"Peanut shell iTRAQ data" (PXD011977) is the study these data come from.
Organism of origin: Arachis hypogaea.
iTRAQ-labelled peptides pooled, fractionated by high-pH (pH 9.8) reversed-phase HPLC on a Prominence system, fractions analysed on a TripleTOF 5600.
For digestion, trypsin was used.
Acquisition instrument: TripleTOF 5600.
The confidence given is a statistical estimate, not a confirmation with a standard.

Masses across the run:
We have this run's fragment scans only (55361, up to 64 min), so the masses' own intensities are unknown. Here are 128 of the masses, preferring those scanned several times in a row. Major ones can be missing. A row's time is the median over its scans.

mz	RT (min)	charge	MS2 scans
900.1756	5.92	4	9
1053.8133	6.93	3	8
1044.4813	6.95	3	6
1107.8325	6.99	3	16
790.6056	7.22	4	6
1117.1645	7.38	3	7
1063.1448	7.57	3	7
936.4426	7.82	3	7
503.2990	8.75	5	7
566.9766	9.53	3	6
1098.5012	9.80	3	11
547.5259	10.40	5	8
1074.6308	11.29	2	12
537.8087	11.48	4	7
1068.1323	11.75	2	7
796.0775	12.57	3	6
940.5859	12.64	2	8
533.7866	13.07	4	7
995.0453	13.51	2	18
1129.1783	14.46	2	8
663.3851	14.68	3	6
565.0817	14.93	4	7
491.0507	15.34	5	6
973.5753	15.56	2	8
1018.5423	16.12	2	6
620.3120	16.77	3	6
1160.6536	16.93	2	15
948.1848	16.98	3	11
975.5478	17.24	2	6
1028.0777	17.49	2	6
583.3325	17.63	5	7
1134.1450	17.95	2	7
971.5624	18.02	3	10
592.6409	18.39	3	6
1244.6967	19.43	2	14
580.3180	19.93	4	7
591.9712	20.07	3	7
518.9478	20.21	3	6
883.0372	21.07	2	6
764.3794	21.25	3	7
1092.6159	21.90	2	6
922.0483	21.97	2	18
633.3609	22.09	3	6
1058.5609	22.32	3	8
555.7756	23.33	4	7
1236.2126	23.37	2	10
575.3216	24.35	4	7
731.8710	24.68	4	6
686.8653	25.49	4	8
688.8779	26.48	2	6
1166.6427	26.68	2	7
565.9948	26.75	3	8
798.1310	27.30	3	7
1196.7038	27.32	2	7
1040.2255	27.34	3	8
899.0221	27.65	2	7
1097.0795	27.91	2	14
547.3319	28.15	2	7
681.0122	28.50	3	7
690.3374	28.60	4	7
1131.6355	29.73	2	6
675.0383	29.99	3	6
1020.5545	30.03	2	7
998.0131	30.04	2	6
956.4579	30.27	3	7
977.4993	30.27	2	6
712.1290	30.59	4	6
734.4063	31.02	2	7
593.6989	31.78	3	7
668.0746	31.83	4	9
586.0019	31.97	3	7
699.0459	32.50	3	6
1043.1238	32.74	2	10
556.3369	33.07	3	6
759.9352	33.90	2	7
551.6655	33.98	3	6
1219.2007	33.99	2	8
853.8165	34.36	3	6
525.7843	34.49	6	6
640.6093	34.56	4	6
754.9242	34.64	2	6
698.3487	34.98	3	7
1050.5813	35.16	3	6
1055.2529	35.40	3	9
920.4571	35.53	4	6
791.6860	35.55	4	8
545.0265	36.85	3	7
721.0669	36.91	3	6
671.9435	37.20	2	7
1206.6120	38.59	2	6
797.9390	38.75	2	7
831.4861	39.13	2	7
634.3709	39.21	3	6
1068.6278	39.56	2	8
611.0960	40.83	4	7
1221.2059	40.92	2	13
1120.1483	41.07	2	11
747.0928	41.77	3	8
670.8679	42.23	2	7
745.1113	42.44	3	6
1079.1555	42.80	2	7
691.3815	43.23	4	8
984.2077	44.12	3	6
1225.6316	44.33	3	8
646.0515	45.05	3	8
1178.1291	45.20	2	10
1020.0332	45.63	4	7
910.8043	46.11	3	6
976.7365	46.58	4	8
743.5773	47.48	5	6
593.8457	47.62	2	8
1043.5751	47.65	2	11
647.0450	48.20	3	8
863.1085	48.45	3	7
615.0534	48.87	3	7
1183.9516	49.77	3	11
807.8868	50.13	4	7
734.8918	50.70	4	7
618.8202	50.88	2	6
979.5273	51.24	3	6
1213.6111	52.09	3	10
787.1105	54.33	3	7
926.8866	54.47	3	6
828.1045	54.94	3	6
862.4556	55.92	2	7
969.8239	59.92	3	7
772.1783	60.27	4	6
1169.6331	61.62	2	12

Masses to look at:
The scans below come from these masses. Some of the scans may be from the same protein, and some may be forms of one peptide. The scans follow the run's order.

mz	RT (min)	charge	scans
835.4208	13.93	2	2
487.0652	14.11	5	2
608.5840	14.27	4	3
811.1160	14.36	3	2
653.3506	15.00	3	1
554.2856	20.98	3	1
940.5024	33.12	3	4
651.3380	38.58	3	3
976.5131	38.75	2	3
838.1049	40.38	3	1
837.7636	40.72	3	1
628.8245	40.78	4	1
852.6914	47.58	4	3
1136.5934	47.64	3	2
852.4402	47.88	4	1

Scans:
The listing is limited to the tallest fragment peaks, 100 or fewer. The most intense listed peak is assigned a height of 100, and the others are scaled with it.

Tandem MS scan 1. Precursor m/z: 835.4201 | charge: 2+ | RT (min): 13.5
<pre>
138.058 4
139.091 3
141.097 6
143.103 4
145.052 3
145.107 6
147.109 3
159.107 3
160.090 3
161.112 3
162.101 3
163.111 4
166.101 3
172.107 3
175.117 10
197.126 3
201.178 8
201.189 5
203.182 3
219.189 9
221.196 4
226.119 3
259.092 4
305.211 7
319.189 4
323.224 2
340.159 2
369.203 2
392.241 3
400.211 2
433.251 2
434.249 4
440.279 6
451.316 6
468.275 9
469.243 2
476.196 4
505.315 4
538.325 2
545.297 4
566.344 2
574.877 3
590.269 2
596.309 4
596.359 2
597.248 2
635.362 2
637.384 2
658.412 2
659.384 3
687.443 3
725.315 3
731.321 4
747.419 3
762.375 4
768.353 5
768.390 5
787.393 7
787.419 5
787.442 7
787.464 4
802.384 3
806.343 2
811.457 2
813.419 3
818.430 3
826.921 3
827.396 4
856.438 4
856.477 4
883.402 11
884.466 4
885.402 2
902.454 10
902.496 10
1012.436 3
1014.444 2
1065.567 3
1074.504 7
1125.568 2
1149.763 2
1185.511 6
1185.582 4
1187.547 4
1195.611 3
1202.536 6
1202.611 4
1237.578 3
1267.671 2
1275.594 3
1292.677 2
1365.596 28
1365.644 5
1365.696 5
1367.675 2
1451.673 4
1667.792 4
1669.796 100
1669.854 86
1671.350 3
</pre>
Sequences that fit:
- [iTRAQ8plex]-YQGDN[Deamidated]ELQLER, probability 0.70
From: Tubulin beta chain (Ahy_A05g021967, A0A445CZ80), if the peptide is right
Fragment ions: y(1) +R (175.117), y(4) +QLE (545.297), y(6) +EL (787.442), y(7) +N[Deamidated] (902.454), y(9) +GD (1074.504), b(1) +[iTRAQ8plex]-Y (468.275), b(4) +QGD (768.390), b(5) +N[Deamidated] (883.402), b(6) +E (1012.436), a(1) (440.279), precursor-17^2 (826.921), intact tag (305.211)

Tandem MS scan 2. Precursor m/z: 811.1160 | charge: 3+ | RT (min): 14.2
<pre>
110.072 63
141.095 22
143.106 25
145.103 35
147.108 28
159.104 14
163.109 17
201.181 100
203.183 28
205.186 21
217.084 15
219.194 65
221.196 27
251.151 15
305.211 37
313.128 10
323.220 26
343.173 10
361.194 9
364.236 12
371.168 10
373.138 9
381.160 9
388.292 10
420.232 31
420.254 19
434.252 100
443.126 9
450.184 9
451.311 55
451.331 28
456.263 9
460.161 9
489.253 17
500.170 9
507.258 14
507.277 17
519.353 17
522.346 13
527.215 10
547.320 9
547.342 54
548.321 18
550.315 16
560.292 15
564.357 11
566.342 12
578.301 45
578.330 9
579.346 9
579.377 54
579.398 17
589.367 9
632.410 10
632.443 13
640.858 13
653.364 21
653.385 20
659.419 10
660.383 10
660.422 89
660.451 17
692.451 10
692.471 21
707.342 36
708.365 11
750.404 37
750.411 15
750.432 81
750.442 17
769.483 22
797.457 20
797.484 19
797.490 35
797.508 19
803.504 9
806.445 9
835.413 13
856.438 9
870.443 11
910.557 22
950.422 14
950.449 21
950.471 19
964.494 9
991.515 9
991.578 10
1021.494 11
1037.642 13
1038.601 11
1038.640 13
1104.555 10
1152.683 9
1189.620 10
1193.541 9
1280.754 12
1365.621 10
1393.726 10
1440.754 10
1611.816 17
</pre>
Sequences that fit:
- [iTRAQ8plex]-EILHIQGGQC[Carbamidomethyl]GNQIGAK[iTRAQ8plex], probability 0.99
From: Tubulin beta chain (Ahy_A05g021967, A0A445CZ80)
Fragment ions: y(1) +K[iTRAQ8plex] (451.311), y(2) +A (522.346), y(3) +G (579.377), y(4) +I (692.451), y(7) +GNQ (991.578), y(11) (1393.726), b(1) +[iTRAQ8plex]-E (434.252), b(2) +I (547.342), b(3) +L (660.422), b(4) +H (797.484), b(5) +I (910.557), b(6) +Q (1038.640), b(7)^2 +G (548.321), b(8) +G (1152.683), b(9)^2 +Q (640.858), b(10) +C[Carbamidomethyl] (1440.754), b(12) +GN (1611.816), b(13)^2 +Q (870.443), y(5)-17 (803.504), a(2) (519.353), a(4) (769.483), int. ILH (364.236), int. QGGQ (371.168), int. QC[Carbamidomethyl]GN (460.161), immonium H (110.072), intact tag (305.211)

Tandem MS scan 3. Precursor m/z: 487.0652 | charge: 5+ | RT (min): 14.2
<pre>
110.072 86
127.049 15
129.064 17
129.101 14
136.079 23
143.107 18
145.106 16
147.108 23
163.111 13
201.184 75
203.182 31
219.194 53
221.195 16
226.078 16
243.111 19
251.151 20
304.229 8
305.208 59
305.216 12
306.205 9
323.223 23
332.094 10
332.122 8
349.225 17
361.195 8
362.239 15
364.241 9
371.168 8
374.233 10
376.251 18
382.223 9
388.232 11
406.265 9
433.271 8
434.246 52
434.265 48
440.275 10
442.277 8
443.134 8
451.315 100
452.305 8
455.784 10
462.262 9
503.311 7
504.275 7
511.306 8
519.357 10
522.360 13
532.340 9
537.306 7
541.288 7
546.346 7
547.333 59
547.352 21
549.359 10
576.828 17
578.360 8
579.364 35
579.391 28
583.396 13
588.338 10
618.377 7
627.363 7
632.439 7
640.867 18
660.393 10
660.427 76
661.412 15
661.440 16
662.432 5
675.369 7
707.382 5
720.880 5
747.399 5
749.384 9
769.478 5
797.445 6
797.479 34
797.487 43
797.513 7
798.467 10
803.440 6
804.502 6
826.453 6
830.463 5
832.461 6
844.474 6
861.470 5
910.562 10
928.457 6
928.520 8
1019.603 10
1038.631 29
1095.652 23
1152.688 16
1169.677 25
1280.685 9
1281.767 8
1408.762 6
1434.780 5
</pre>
The same neutral mass as scan 2, at another charge and at about the same time. The peaks in common include that scan's b(2), b(3), b(4), b(5), b(6), b(8), b(9)^2 and y(1).
Sequences that fit:
- [iTRAQ8plex]-EILHIQGGQC[Carbamidomethyl]GNQIGAK[iTRAQ8plex], probability 0.99
From: Tubulin beta chain (Ahy_A05g021967, A0A445CZ80)
Fragment ions: y(1) +K[iTRAQ8plex] (451.315), y(2) +A (522.360), b(2) +[iTRAQ8plex]-EI (547.333), b(3) +L (660.427), b(4) +H (797.479), b(5) +I (910.562), b(5)^2 (455.784), b(6) +Q (1038.631), b(7) +G (1095.652), b(8) +G (1152.688), b(8)^2 (576.828), b(9)^2 +Q (640.867), b(10)^2 +C[Carbamidomethyl] (720.880), b(11)^2 +G (749.384), b(6)-17^2 (511.306), a(1) (406.265), a(3) (632.439), int. QGGQ (371.168), immonium H (110.072)

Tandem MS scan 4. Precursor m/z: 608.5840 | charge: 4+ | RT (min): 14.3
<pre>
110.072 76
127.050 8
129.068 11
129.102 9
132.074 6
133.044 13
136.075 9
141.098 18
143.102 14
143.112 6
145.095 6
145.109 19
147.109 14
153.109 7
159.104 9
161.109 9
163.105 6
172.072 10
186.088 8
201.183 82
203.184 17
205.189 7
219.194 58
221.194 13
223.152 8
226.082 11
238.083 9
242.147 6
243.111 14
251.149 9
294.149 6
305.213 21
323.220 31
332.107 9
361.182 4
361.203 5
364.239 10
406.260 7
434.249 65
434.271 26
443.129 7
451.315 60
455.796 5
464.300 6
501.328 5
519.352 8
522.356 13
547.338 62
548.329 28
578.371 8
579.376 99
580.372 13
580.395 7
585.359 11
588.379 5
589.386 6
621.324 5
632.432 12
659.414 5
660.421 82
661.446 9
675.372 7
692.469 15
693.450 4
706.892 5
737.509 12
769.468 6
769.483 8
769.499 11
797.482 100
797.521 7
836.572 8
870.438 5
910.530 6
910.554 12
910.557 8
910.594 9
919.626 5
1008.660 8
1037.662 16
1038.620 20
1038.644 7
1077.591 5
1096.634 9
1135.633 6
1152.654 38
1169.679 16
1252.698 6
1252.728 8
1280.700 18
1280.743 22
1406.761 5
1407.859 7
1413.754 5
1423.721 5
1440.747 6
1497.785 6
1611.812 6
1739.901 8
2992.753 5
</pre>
Same neutral mass as scan 3, in a different charge state and at about the same time. The peaks in common include that scan's b(2), b(3), b(4), b(5), b(5)^2, b(6), y(1) and y(2).
Sequences that fit:
- [iTRAQ8plex]-EILHIQGGQC[Carbamidomethyl]GNQIGAK[iTRAQ8plex], probability 0.99
From: Tubulin beta chain (Ahy_A05g021967, A0A445CZ80)
Fragment ions: y(1) +K[iTRAQ8plex] (451.315), y(2) +A (522.356), y(3) +G (579.376), y(4) +I (692.469), b(1) +[iTRAQ8plex]-E (434.249), b(2) +I (547.338), b(3) +L (660.421), b(4) +H (797.482), b(5) +I (910.557), b(5)^2 (455.796), b(6) +Q (1038.620), b(7)^2 +G (548.329), b(8) +G (1152.654), b(9) +Q (1280.743), b(10) +C[Carbamidomethyl] (1440.747), b(11) +G (1497.785), b(12) +N (1611.812), b(13) +Q (1739.901), b(13)^2 (870.438), b(8)-17 (1135.633), b(10)-17 (1423.721), a(1) (406.260), a(2) (519.352), a(3) (632.432), a(4) (769.483), a(9) (1252.728), int. GN (172.072), int. QG (186.088), int. LH (251.149), immonium H (110.072), immonium C(cam) (133.044), intact tag (305.213)

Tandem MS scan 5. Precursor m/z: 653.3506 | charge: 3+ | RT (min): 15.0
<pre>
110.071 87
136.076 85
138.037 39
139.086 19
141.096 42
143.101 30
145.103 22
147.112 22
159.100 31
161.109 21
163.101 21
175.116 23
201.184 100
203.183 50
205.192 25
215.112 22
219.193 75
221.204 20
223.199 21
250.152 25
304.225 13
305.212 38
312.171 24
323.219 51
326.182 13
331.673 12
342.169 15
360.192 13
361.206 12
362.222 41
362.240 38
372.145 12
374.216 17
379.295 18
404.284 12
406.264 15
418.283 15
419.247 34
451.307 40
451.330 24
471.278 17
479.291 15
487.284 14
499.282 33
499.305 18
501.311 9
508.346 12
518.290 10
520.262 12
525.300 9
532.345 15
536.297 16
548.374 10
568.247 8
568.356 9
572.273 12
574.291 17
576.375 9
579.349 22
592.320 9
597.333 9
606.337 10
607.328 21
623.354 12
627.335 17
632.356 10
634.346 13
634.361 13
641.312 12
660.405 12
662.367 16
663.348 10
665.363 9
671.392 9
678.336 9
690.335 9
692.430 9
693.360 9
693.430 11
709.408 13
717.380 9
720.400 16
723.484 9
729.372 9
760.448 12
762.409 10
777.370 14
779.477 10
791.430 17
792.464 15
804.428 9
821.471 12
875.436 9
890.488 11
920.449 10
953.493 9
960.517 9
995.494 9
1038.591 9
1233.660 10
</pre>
Sequences that fit: no reliable match

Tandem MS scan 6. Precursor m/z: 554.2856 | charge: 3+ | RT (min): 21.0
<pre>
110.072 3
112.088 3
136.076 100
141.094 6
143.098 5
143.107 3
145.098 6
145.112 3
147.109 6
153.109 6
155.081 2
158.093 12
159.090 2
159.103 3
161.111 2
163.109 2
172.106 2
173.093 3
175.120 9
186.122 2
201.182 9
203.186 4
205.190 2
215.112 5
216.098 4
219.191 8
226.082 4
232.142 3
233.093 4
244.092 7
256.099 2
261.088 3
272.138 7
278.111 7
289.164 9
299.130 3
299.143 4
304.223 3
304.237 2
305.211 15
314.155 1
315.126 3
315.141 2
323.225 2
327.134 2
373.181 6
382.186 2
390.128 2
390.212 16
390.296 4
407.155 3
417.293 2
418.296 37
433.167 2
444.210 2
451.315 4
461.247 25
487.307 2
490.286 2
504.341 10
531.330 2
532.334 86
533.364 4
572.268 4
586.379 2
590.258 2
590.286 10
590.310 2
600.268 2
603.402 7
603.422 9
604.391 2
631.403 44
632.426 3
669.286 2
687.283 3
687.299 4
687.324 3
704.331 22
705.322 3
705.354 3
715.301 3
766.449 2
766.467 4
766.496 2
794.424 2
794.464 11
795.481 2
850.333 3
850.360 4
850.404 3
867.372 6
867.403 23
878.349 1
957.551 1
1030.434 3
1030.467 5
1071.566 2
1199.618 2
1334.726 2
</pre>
Sequences that fit:
- [iTRAQ8plex]-INVYYNEATGGR, probability 0.99
From: a variant or close relative of Tubulin beta chain (Ahy_A05g021967, A0A445CZ80)
Fragment ions: y(1) +R (175.120), y(2) +G (232.142), y(3) +G (289.164), y(4) +T (390.212), y(5) +A (461.247), y(6) +E (590.286), y(7) +N (704.331), y(8) +Y (867.403), y(9) +Y (1030.467), b(1) +[iTRAQ8plex]-I (418.296), b(2) +N (532.334), b(3) +V (631.403), b(4) +Y (794.464), b(5) +Y (957.551), b(6) +N (1071.566), y(1)-17 (158.093), y(2)-17 (215.112), y(3)-17 (272.138), y(4)-17 (373.181), y(6)-18 (572.268), y(7)-17 (687.299), y(8)-17 (850.360), a(1) (390.296), a(2) (504.341), a(3) (603.422), int. AT-28 (145.098), int. AT-18 (155.081), int. AT (173.093), int. TGG (216.098), int. NE-18 (226.082), int. NE (244.092), int. YY (327.134), int. YNE (407.155), immonium R-17 (112.088), immonium Y (136.076), intact tag (305.211)

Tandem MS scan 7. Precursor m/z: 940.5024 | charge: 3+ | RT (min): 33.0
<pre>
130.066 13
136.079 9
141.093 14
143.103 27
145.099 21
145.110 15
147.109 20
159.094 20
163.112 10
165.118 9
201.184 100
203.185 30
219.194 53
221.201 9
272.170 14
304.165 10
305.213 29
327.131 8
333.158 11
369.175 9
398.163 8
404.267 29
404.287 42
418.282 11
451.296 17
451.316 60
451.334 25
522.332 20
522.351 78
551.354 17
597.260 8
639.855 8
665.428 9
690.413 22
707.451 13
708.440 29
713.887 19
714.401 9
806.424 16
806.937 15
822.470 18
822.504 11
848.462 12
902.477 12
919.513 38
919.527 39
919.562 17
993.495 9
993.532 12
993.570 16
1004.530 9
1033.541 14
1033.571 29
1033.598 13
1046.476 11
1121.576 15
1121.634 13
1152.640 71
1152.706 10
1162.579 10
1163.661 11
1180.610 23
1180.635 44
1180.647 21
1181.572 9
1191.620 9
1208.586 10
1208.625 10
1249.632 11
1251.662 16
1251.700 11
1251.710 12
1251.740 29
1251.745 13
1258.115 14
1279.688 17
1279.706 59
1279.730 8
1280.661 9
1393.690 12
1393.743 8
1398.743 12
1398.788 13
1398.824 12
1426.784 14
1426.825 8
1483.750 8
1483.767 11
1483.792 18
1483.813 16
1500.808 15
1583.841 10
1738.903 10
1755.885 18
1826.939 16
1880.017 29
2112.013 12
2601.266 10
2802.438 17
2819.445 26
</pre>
Sequences that fit:
- [iTRAQ8plex]-VFRPDNFVFGQSGAGNNWAK[iTRAQ8plex], probability 0.99
From: a variant or close relative of Tubulin beta chain (Ahy_A05g021967, A0A445CZ80)
Fragment ions: y(1) +K[iTRAQ8plex] (451.316), y(2) +A (522.351), y(3) +W (708.440), y(4) +N (822.470), y(6) +GN (993.532), y(9) +SGA (1208.625), y(11) +GQ (1393.690), b(1) +[iTRAQ8plex]-V (404.287), b(2) +F (551.354), b(3) +R (707.451), b(5) +PD (919.527), b(6) +N (1033.571), b(7) +F (1180.647), b(8) +V (1279.706), b(9) +F (1426.784), b(9)^2 (713.887), b(10) +G (1483.792), b(11)^2 +Q (806.424), b(13) +SG (1755.885), b(14) +A (1826.939), y(9)-17 (1191.620), b(3)-17 (690.413), b(13)-17 (1738.903), a(7) (1152.640), a(8) (1251.710), int. VFG (304.165), int. PDN (327.131), immonium W (159.094), intact tag (305.213)

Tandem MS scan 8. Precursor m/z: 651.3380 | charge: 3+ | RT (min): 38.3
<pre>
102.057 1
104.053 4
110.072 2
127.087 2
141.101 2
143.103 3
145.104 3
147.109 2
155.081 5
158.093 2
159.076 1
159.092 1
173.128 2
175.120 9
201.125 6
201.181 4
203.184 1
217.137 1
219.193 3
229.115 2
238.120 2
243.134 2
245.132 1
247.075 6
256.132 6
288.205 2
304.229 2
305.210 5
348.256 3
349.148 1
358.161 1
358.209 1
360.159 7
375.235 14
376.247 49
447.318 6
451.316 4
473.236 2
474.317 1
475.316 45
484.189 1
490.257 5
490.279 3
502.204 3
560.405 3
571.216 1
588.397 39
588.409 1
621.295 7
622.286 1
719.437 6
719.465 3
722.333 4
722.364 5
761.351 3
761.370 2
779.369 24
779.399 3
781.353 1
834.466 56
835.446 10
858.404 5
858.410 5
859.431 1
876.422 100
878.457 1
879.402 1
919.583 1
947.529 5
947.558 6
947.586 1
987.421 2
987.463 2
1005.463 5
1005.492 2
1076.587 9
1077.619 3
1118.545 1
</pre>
Sequences that fit:
- [iTRAQ8plex]-AVLMDLEPGTMDSIR, probability 0.65
- [iTRAQ8plex]-AVLMDLEPGTMDSLR, probability 0.35
From: a variant or close relative of Tubulin beta chain (Ahy_A05g021967, A0A445CZ80)
Fragment ions (best match): y(1) +R (175.120), y(2) +I (288.205), y(3) +S (375.235), y(4) +D (490.257), y(5) +M (621.295), y(6) +T (722.364), y(7) +G (779.369), y(8) +P (876.422), y(9) +E (1005.463), y(10) +L (1118.545), b(1) +[iTRAQ8plex]-A (376.247), b(2) +V (475.316), b(3) +L (588.397), b(4) +M (719.437), b(5) +D (834.466), b(6) +L (947.558), b(7) +E (1076.587), y(1)-17 (158.093), y(3)-17 (358.209), y(4)-17 (473.236), y(7)-18 (761.370), y(8)-18 (858.410), y(9)-18 (987.463), a(1) (348.256), a(2) (447.318), a(3) (560.405), int. PG-28 (127.087), int. PG (155.081), int. GT (159.076), int. LM-28 (217.137), int. LE (243.134), int. LM (245.132), int. MD (247.075), int. DLE (358.161), int. LMD (360.159), immonium M (104.053), intact tag (305.210)

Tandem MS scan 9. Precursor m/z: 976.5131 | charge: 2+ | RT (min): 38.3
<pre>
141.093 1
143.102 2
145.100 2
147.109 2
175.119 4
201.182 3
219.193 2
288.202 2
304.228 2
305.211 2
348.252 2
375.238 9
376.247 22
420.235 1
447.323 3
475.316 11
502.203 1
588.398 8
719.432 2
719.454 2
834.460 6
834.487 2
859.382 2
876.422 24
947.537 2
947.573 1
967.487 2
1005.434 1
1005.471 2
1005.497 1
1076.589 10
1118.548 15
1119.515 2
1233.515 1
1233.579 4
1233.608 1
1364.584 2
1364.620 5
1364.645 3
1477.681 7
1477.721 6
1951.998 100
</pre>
Sequences that fit:
- [iTRAQ8plex]-AVLMDLEPGTMDSIR, probability 0.65
- [iTRAQ8plex]-AVLMDLEPGTMDSLR, probability 0.35
From: a variant or close relative of Tubulin beta chain (Ahy_A05g021967, A0A445CZ80)
Fragment ions (best match): y(1) +R (175.119), y(2) +I (288.202), y(3) +S (375.238), y(8) (876.422), y(9) +E (1005.471), y(10) +L (1118.548), y(11) +D (1233.579), y(12) +M (1364.620), y(13) +L (1477.721), b(1) +[iTRAQ8plex]-A (376.247), b(2) +V (475.316), b(3) +L (588.398), b(4) +M (719.432), b(5) +D (834.460), b(6) +L (947.537), b(7) +E (1076.589), y(8)-17 (859.382), a(1) (348.252), a(2) (447.323), precursor-18^2 (967.487), precursor (1951.998), intact tag (305.211)

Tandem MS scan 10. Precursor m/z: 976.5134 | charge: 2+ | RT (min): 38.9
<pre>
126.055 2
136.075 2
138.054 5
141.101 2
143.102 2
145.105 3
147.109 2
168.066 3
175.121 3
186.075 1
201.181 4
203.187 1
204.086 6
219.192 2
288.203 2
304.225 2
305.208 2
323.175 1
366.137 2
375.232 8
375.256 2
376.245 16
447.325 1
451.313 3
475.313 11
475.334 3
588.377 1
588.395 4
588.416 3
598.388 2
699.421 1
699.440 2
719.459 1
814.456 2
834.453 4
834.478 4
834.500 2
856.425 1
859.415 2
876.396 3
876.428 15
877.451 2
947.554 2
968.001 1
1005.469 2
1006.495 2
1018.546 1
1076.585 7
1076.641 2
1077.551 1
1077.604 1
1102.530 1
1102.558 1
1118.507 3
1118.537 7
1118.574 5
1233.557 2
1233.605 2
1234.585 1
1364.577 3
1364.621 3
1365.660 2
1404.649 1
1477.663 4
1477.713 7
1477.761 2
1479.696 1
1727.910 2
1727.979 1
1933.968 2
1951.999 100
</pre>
Sequences that fit:
- [iTRAQ8plex]-AVLMDLEPGTMDSIR, probability 0.65
- [iTRAQ8plex]-AVLMDLEPGTMDSLR, probability 0.35
From: a variant or close relative of Tubulin beta chain (Ahy_A05g021967, A0A445CZ80)
Fragment ions (best match): y(1) +R (175.121), y(2) +I (288.203), y(3) +S (375.232), y(8) (876.428), y(9) +E (1005.469), y(10) +L (1118.537), y(11) +D (1233.557), y(12) +M (1364.621), y(13) +L (1477.713), b(1) +[iTRAQ8plex]-A (376.245), b(2) +V (475.313), b(3) +L (588.395), b(5) +MD (834.478), b(6) +L (947.554), b(7) +E (1076.585), a(2) (447.325), precursor-17^2 (968.001), precursor (1951.999)

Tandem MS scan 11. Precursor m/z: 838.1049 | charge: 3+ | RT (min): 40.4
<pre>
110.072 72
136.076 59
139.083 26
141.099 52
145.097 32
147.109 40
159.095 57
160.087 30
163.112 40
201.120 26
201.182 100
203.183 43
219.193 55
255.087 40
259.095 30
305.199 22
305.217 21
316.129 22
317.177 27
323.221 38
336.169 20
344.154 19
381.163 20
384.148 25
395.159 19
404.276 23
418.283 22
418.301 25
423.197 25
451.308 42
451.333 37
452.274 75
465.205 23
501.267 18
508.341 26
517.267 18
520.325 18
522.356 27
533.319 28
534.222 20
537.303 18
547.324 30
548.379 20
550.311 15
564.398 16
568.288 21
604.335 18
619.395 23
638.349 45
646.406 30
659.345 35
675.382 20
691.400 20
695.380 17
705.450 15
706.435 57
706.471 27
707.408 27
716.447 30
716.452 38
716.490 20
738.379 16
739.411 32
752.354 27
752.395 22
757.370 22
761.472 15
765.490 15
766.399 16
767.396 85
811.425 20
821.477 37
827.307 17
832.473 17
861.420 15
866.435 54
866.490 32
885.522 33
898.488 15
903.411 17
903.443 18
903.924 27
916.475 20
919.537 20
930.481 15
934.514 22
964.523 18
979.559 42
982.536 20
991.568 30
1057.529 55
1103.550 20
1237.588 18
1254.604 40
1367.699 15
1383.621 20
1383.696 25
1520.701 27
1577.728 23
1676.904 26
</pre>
Sequences that fit:
- [iTRAQ8plex]-FWEVIC[Carbamidomethyl]DEHGIDPTGK[iTRAQ8plex] as its M+1 isotope, probability 0.99
From: a variant or close relative of Tubulin beta chain (Ahy_A05g021967, A0A445CZ80)
Fragment ions: y(1) +K[iTRAQ8plex] (451.308), y(2) +G (508.341), y(3)^2 +T (305.199), y(4) +P (706.435), y(5) +D (821.477), y(7) +GI (991.568), b(1) +[iTRAQ8plex]-F (452.274), b(2) +W (638.349), b(3) +E (767.396), b(5) +VI (979.559), b(7) +C[Carbamidomethyl]D (1254.604), b(9) +EH (1520.701), b(10) +G (1577.728), b(12)^2 +ID (903.443), a(3) (739.411), int. HGID (423.197), immonium H (110.072)

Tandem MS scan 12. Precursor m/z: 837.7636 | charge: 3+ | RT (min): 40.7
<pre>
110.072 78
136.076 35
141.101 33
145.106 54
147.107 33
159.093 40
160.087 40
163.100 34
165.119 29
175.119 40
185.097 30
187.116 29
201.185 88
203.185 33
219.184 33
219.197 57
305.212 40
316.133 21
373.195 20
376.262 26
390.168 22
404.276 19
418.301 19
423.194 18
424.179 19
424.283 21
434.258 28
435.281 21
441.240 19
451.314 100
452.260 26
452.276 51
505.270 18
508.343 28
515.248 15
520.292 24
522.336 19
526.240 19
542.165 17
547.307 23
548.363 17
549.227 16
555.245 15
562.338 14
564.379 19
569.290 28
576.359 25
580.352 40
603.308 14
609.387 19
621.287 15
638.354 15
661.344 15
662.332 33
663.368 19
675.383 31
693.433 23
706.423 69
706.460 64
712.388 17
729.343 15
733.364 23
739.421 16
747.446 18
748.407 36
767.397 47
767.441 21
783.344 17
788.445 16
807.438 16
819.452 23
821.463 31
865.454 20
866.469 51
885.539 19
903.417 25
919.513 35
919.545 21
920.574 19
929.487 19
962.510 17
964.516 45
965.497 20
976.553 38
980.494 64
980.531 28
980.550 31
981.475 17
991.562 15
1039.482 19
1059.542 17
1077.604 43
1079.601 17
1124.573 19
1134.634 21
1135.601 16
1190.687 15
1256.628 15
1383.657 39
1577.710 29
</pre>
Sequences that fit:
- [iTRAQ8plex]-FWEVIC[Carbamidomethyl]DEHGIDPTGK[iTRAQ8plex], probability 0.99
From: a variant or close relative of Tubulin beta chain (Ahy_A05g021967, A0A445CZ80)
Fragment ions: y(1) +K[iTRAQ8plex] (451.314), y(2) +G (508.343), y(3) +T (609.387), y(4) +P (706.423), y(5) +D (821.463), y(7) +GI (991.562), b(1) +[iTRAQ8plex]-F (452.276), b(2) +W (638.354), b(3) +E (767.397), b(4) +V (866.469), b(8) (1383.657), b(10) +HG (1577.710), b(12)^2 +ID (903.417), a(1) (424.283), int. HGID (423.194), int. C[Carbamidomethyl]DEH (542.165), immonium H (110.072), immonium W (159.093), intact tag (305.212)

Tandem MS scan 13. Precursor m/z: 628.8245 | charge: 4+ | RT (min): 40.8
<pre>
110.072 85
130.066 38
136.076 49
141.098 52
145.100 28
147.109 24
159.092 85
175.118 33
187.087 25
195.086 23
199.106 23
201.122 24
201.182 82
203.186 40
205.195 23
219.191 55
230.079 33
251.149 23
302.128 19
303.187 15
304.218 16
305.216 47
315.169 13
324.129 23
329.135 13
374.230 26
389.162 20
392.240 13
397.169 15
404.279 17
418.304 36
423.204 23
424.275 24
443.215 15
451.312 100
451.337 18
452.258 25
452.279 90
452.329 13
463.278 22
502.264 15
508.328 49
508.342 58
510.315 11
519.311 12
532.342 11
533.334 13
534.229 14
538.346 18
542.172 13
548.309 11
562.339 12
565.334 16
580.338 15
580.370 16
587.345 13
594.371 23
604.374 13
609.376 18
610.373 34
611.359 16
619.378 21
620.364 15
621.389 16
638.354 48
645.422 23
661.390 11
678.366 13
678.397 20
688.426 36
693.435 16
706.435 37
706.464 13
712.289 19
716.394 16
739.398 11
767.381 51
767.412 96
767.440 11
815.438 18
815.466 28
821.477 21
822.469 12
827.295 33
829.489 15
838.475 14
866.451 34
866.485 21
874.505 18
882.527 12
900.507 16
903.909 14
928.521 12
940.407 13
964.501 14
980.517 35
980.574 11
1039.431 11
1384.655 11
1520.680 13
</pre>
Sequences that fit:
- [iTRAQ8plex]-FWEVIC[Carbamidomethyl]DEHGIDPTGK[iTRAQ8plex] as its M+1 isotope, probability 0.99
From: a variant or close relative of Tubulin beta chain (Ahy_A05g021967, A0A445CZ80)
Fragment ions: y(1) +K[iTRAQ8plex] (451.312), y(2) +G (508.342), y(3) +T (609.376), y(4) +P (706.435), y(5) +D (821.477), b(1) +[iTRAQ8plex]-F (452.279), b(2) +W (638.354), b(3) +E (767.412), b(4) +V (866.485), y(4)-18 (688.426), a(2) (610.373), a(3) (739.398), a(4) (838.475), int. EHG (324.129), immonium H (110.072), immonium W (159.092)

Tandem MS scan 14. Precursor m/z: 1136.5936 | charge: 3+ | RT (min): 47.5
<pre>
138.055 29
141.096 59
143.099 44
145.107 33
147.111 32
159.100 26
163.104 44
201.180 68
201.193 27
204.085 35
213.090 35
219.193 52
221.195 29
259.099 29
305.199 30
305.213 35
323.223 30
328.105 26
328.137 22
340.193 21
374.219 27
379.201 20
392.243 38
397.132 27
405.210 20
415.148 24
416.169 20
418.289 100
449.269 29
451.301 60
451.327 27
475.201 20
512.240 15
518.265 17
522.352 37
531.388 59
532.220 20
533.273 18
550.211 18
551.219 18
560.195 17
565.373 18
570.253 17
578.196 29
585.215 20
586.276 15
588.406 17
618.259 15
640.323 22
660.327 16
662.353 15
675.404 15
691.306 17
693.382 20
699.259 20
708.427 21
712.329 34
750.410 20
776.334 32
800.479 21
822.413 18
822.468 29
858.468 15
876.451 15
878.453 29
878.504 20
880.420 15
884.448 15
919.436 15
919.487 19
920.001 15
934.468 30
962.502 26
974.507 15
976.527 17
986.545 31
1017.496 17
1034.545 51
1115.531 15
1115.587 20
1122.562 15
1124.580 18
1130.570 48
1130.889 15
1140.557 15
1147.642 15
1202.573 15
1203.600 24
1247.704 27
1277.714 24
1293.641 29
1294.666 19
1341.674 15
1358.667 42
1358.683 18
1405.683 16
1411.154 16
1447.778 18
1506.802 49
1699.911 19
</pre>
Sequences that fit:
- [iTRAQ8plex]-SGPFGQIFRPDNFVFGQSGAGNNWAK[iTRAQ8plex] as its M+1 isotope, probability 0.45
- [iTRAQ8plex]-SGPFGQIFRPDNFVFGQSGAGN[Deamidated]NWAK[iTRAQ8plex], probability 0.20
- [iTRAQ8plex]-SGPFGQIFRPDN[Deamidated]FVFGQSGAGNNWAK[iTRAQ8plex], probability 0.05
From: a variant or close relative of Tubulin beta chain (Ahy_A05g021967, A0A445CZ80), if the peptide is right
Fragment ions (best match): y(1) +K[iTRAQ8plex] (451.327), y(2) +A (522.352), y(3) +W (708.427), y(4) +N (822.468), b(1) +[iTRAQ8plex]-S (392.243), b(2) +G (449.269), b(4) +PF (693.382), b(5) +G (750.410), b(6) +Q (878.453), b(11) (1506.802), b(13)^2 +NF (884.448), y(5)-17 (919.487), y(6)-17 (976.527), y(10)-17^2 (660.327), b(7)-17 (974.507), b(9)-17 (1277.714), b(23)-17^2 (1341.674), precursor-17^3 (1130.570), intact tag (305.213)

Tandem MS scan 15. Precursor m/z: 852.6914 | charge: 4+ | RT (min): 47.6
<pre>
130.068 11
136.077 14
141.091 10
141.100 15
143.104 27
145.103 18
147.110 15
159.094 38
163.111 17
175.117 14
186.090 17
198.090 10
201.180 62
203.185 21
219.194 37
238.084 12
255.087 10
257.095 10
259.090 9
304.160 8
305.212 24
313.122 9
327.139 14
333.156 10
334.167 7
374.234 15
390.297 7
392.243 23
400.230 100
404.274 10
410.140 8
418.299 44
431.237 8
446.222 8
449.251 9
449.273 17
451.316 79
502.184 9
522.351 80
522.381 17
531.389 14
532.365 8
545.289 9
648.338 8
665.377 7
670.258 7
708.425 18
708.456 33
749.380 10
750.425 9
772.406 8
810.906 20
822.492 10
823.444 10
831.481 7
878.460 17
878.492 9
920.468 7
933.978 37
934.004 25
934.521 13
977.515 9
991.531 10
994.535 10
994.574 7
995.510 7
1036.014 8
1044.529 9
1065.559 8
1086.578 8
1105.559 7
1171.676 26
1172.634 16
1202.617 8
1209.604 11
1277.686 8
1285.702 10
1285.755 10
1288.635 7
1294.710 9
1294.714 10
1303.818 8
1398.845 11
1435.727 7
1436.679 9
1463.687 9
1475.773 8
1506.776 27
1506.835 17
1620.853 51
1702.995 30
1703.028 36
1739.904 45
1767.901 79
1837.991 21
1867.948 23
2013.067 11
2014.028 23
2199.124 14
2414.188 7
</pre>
Sequences that fit:
- [iTRAQ8plex]-SGPFGQIFRPDNFVFGQSGAGNN[Deamidated]WAK[iTRAQ8plex], probability 0.85
- [iTRAQ8plex]-SGPFGQIFRPDNFVFGQSGAGN[Deamidated]NWAK[iTRAQ8plex], probability 0.10
From: a variant or close relative of Tubulin beta chain (Ahy_A05g021967, A0A445CZ80)
Fragment ions (best match): y(1) +K[iTRAQ8plex] (451.316), y(2) +A (522.351), y(3) +W (708.425), y(4) +N[Deamidated] (823.444), y(6) +GN (994.535), y(7) +A (1065.559), y(9) +SG (1209.604), b(1) +[iTRAQ8plex]-S (392.243), b(2) +G (449.273), b(6) (878.460), b(7) +I (991.531), b(9) +FR (1294.714), b(11) +PD (1506.776), b(12) +N (1620.853), b(12)^2 (810.906), b(13) +F (1767.901), b(14)^2 +V (934.004), b(15) +F (2014.028), b(16)^2 +G (1036.014), b(17) +Q (2199.124), b(20) +SGA (2414.188), y(5)-17 (920.468), y(6)-17 (977.515), y(8)-17 (1105.559), b(9)-17 (1277.686), a(13) (1739.904), int. FGQ (333.156), immonium W (159.094), intact tag (305.212)

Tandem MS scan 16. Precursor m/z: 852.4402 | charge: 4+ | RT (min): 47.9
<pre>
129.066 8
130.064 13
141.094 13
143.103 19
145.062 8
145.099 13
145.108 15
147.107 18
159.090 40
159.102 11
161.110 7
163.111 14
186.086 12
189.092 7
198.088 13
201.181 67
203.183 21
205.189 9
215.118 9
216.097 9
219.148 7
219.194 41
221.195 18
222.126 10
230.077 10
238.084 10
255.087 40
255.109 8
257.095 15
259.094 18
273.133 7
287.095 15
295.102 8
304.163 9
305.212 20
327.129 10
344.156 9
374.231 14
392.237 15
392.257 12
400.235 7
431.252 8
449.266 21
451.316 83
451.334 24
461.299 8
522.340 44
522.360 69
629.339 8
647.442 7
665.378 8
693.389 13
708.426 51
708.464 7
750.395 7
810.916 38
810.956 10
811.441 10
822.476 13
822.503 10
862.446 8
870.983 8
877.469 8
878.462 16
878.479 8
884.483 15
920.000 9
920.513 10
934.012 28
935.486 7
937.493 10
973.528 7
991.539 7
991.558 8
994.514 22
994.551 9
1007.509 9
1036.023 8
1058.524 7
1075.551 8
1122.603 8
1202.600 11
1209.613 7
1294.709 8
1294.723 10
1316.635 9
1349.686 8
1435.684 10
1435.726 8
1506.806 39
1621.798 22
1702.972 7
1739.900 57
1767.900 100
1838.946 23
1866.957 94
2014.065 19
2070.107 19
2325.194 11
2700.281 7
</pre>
Relative to scan 15, the neutral mass is about 1.00 Da lighter. The peaks in common include scan 15's b(12)^2, b(13), b(14)^2, b(15), b(16)^2, y(1), y(2) and y(3).
Sequences that fit:
- [iTRAQ8plex]-SGPFGQIFRPDNFVFGQSGAGNNWAK[iTRAQ8plex], probability 0.99
From: a variant or close relative of Tubulin beta chain (Ahy_A05g021967, A0A445CZ80)
Fragment ions: y(1) +K[iTRAQ8plex] (451.316), y(2) +A (522.360), y(3) +W (708.426), y(4) +N (822.476), b(2) +[iTRAQ8plex]-SG (449.266), b(4) +PF (693.389), b(5) +G (750.395), b(6) +Q (878.462), b(7) +I (991.558), b(9) +FR (1294.723), b(11) +PD (1506.806), b(12)^2 +N (810.916), b(13) +F (1767.900), b(14) +V (1866.957), b(14)^2 (934.012), b(15) +F (2014.065), b(15)^2 (1007.509), b(16)^2 +G (1036.023), b(2)-18 (431.252), b(7)-18 (973.528), b(19)-18 (2325.194), a(13) (1739.900), int. GAG (186.086), int. SGA-18 (198.088), int. SGA (216.097), int. VFG (304.163), int. PDN (327.129), int. QSGA (344.156), immonium W (159.090), intact tag (305.212)

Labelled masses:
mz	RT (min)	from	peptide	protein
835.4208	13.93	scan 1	[iTRAQ8plex]-YQGDN[Deamidated]ELQLER (uncertain)	Tubulin beta chain (A0A445CZ80), if the peptide is right
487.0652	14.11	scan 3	[iTRAQ8plex]-EILHIQGGQC[Carbamidomethyl]GNQIGAK[iTRAQ8plex]	Tubulin beta chain (A0A445CZ80)
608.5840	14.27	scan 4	[iTRAQ8plex]-EILHIQGGQC[Carbamidomethyl]GNQIGAK[iTRAQ8plex]	Tubulin beta chain (A0A445CZ80)
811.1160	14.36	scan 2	[iTRAQ8plex]-EILHIQGGQC[Carbamidomethyl]GNQIGAK[iTRAQ8plex]	Tubulin beta chain (A0A445CZ80)
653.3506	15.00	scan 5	unassigned	-
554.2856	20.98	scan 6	[iTRAQ8plex]-INVYYNEATGGR	a variant or close relative of Tubulin beta chain (A0A445CZ80)
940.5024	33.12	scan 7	[iTRAQ8plex]-VFRPDNFVFGQSGAGNNWAK[iTRAQ8plex]	a variant or close relative of Tubulin beta chain (A0A445CZ80)
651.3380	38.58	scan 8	[iTRAQ8plex]-AVLMDLEPGTMDSIR (I or L uncertain)	a variant or close relative of Tubulin beta chain (A0A445CZ80)
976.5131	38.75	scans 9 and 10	[iTRAQ8plex]-AVLMDLEPGTMDSIR (I or L uncertain)	a variant or close relative of Tubulin beta chain (A0A445CZ80)
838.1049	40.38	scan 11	[iTRAQ8plex]-FWEVIC[Carbamidomethyl]DEHGIDPTGK[iTRAQ8plex] as its M+1 isotope	a variant or close relative of Tubulin beta chain (A0A445CZ80)
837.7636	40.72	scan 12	[iTRAQ8plex]-FWEVIC[Carbamidomethyl]DEHGIDPTGK[iTRAQ8plex]	a variant or close relative of Tubulin beta chain (A0A445CZ80)
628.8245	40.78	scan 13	[iTRAQ8plex]-FWEVIC[Carbamidomethyl]DEHGIDPTGK[iTRAQ8plex] as its M+1 isotope	a variant or close relative of Tubulin beta chain (A0A445CZ80)
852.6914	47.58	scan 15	[iTRAQ8plex]-SGPFGQIFRPDNFVFGQSGAGNN[Deamidated]WAK[iTRAQ8plex] (site uncertain)	a variant or close relative of Tubulin beta chain (A0A445CZ80)
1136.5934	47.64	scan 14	[iTRAQ8plex]-SGPFGQIFRPDNFVFGQSGAGNNWAK[iTRAQ8plex] as its M+1 isotope (only a guess)	a variant or close relative of Tubulin beta chain (A0A445CZ80), if the peptide is right
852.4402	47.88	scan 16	[iTRAQ8plex]-SGPFGQIFRPDNFVFGQSGAGNNWAK[iTRAQ8plex]	a variant or close relative of Tubulin beta chain (A0A445CZ80)

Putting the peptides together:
- Scans 2, 3, 4, 6, 7, 8, 9, 10, 11, 12, 13, 15 and 16: 6 peptides of Tubulin beta chain (Ahy_A05g021967, A0A445CZ80) or of its close relatives. Scans 1 and 14 may belong here too.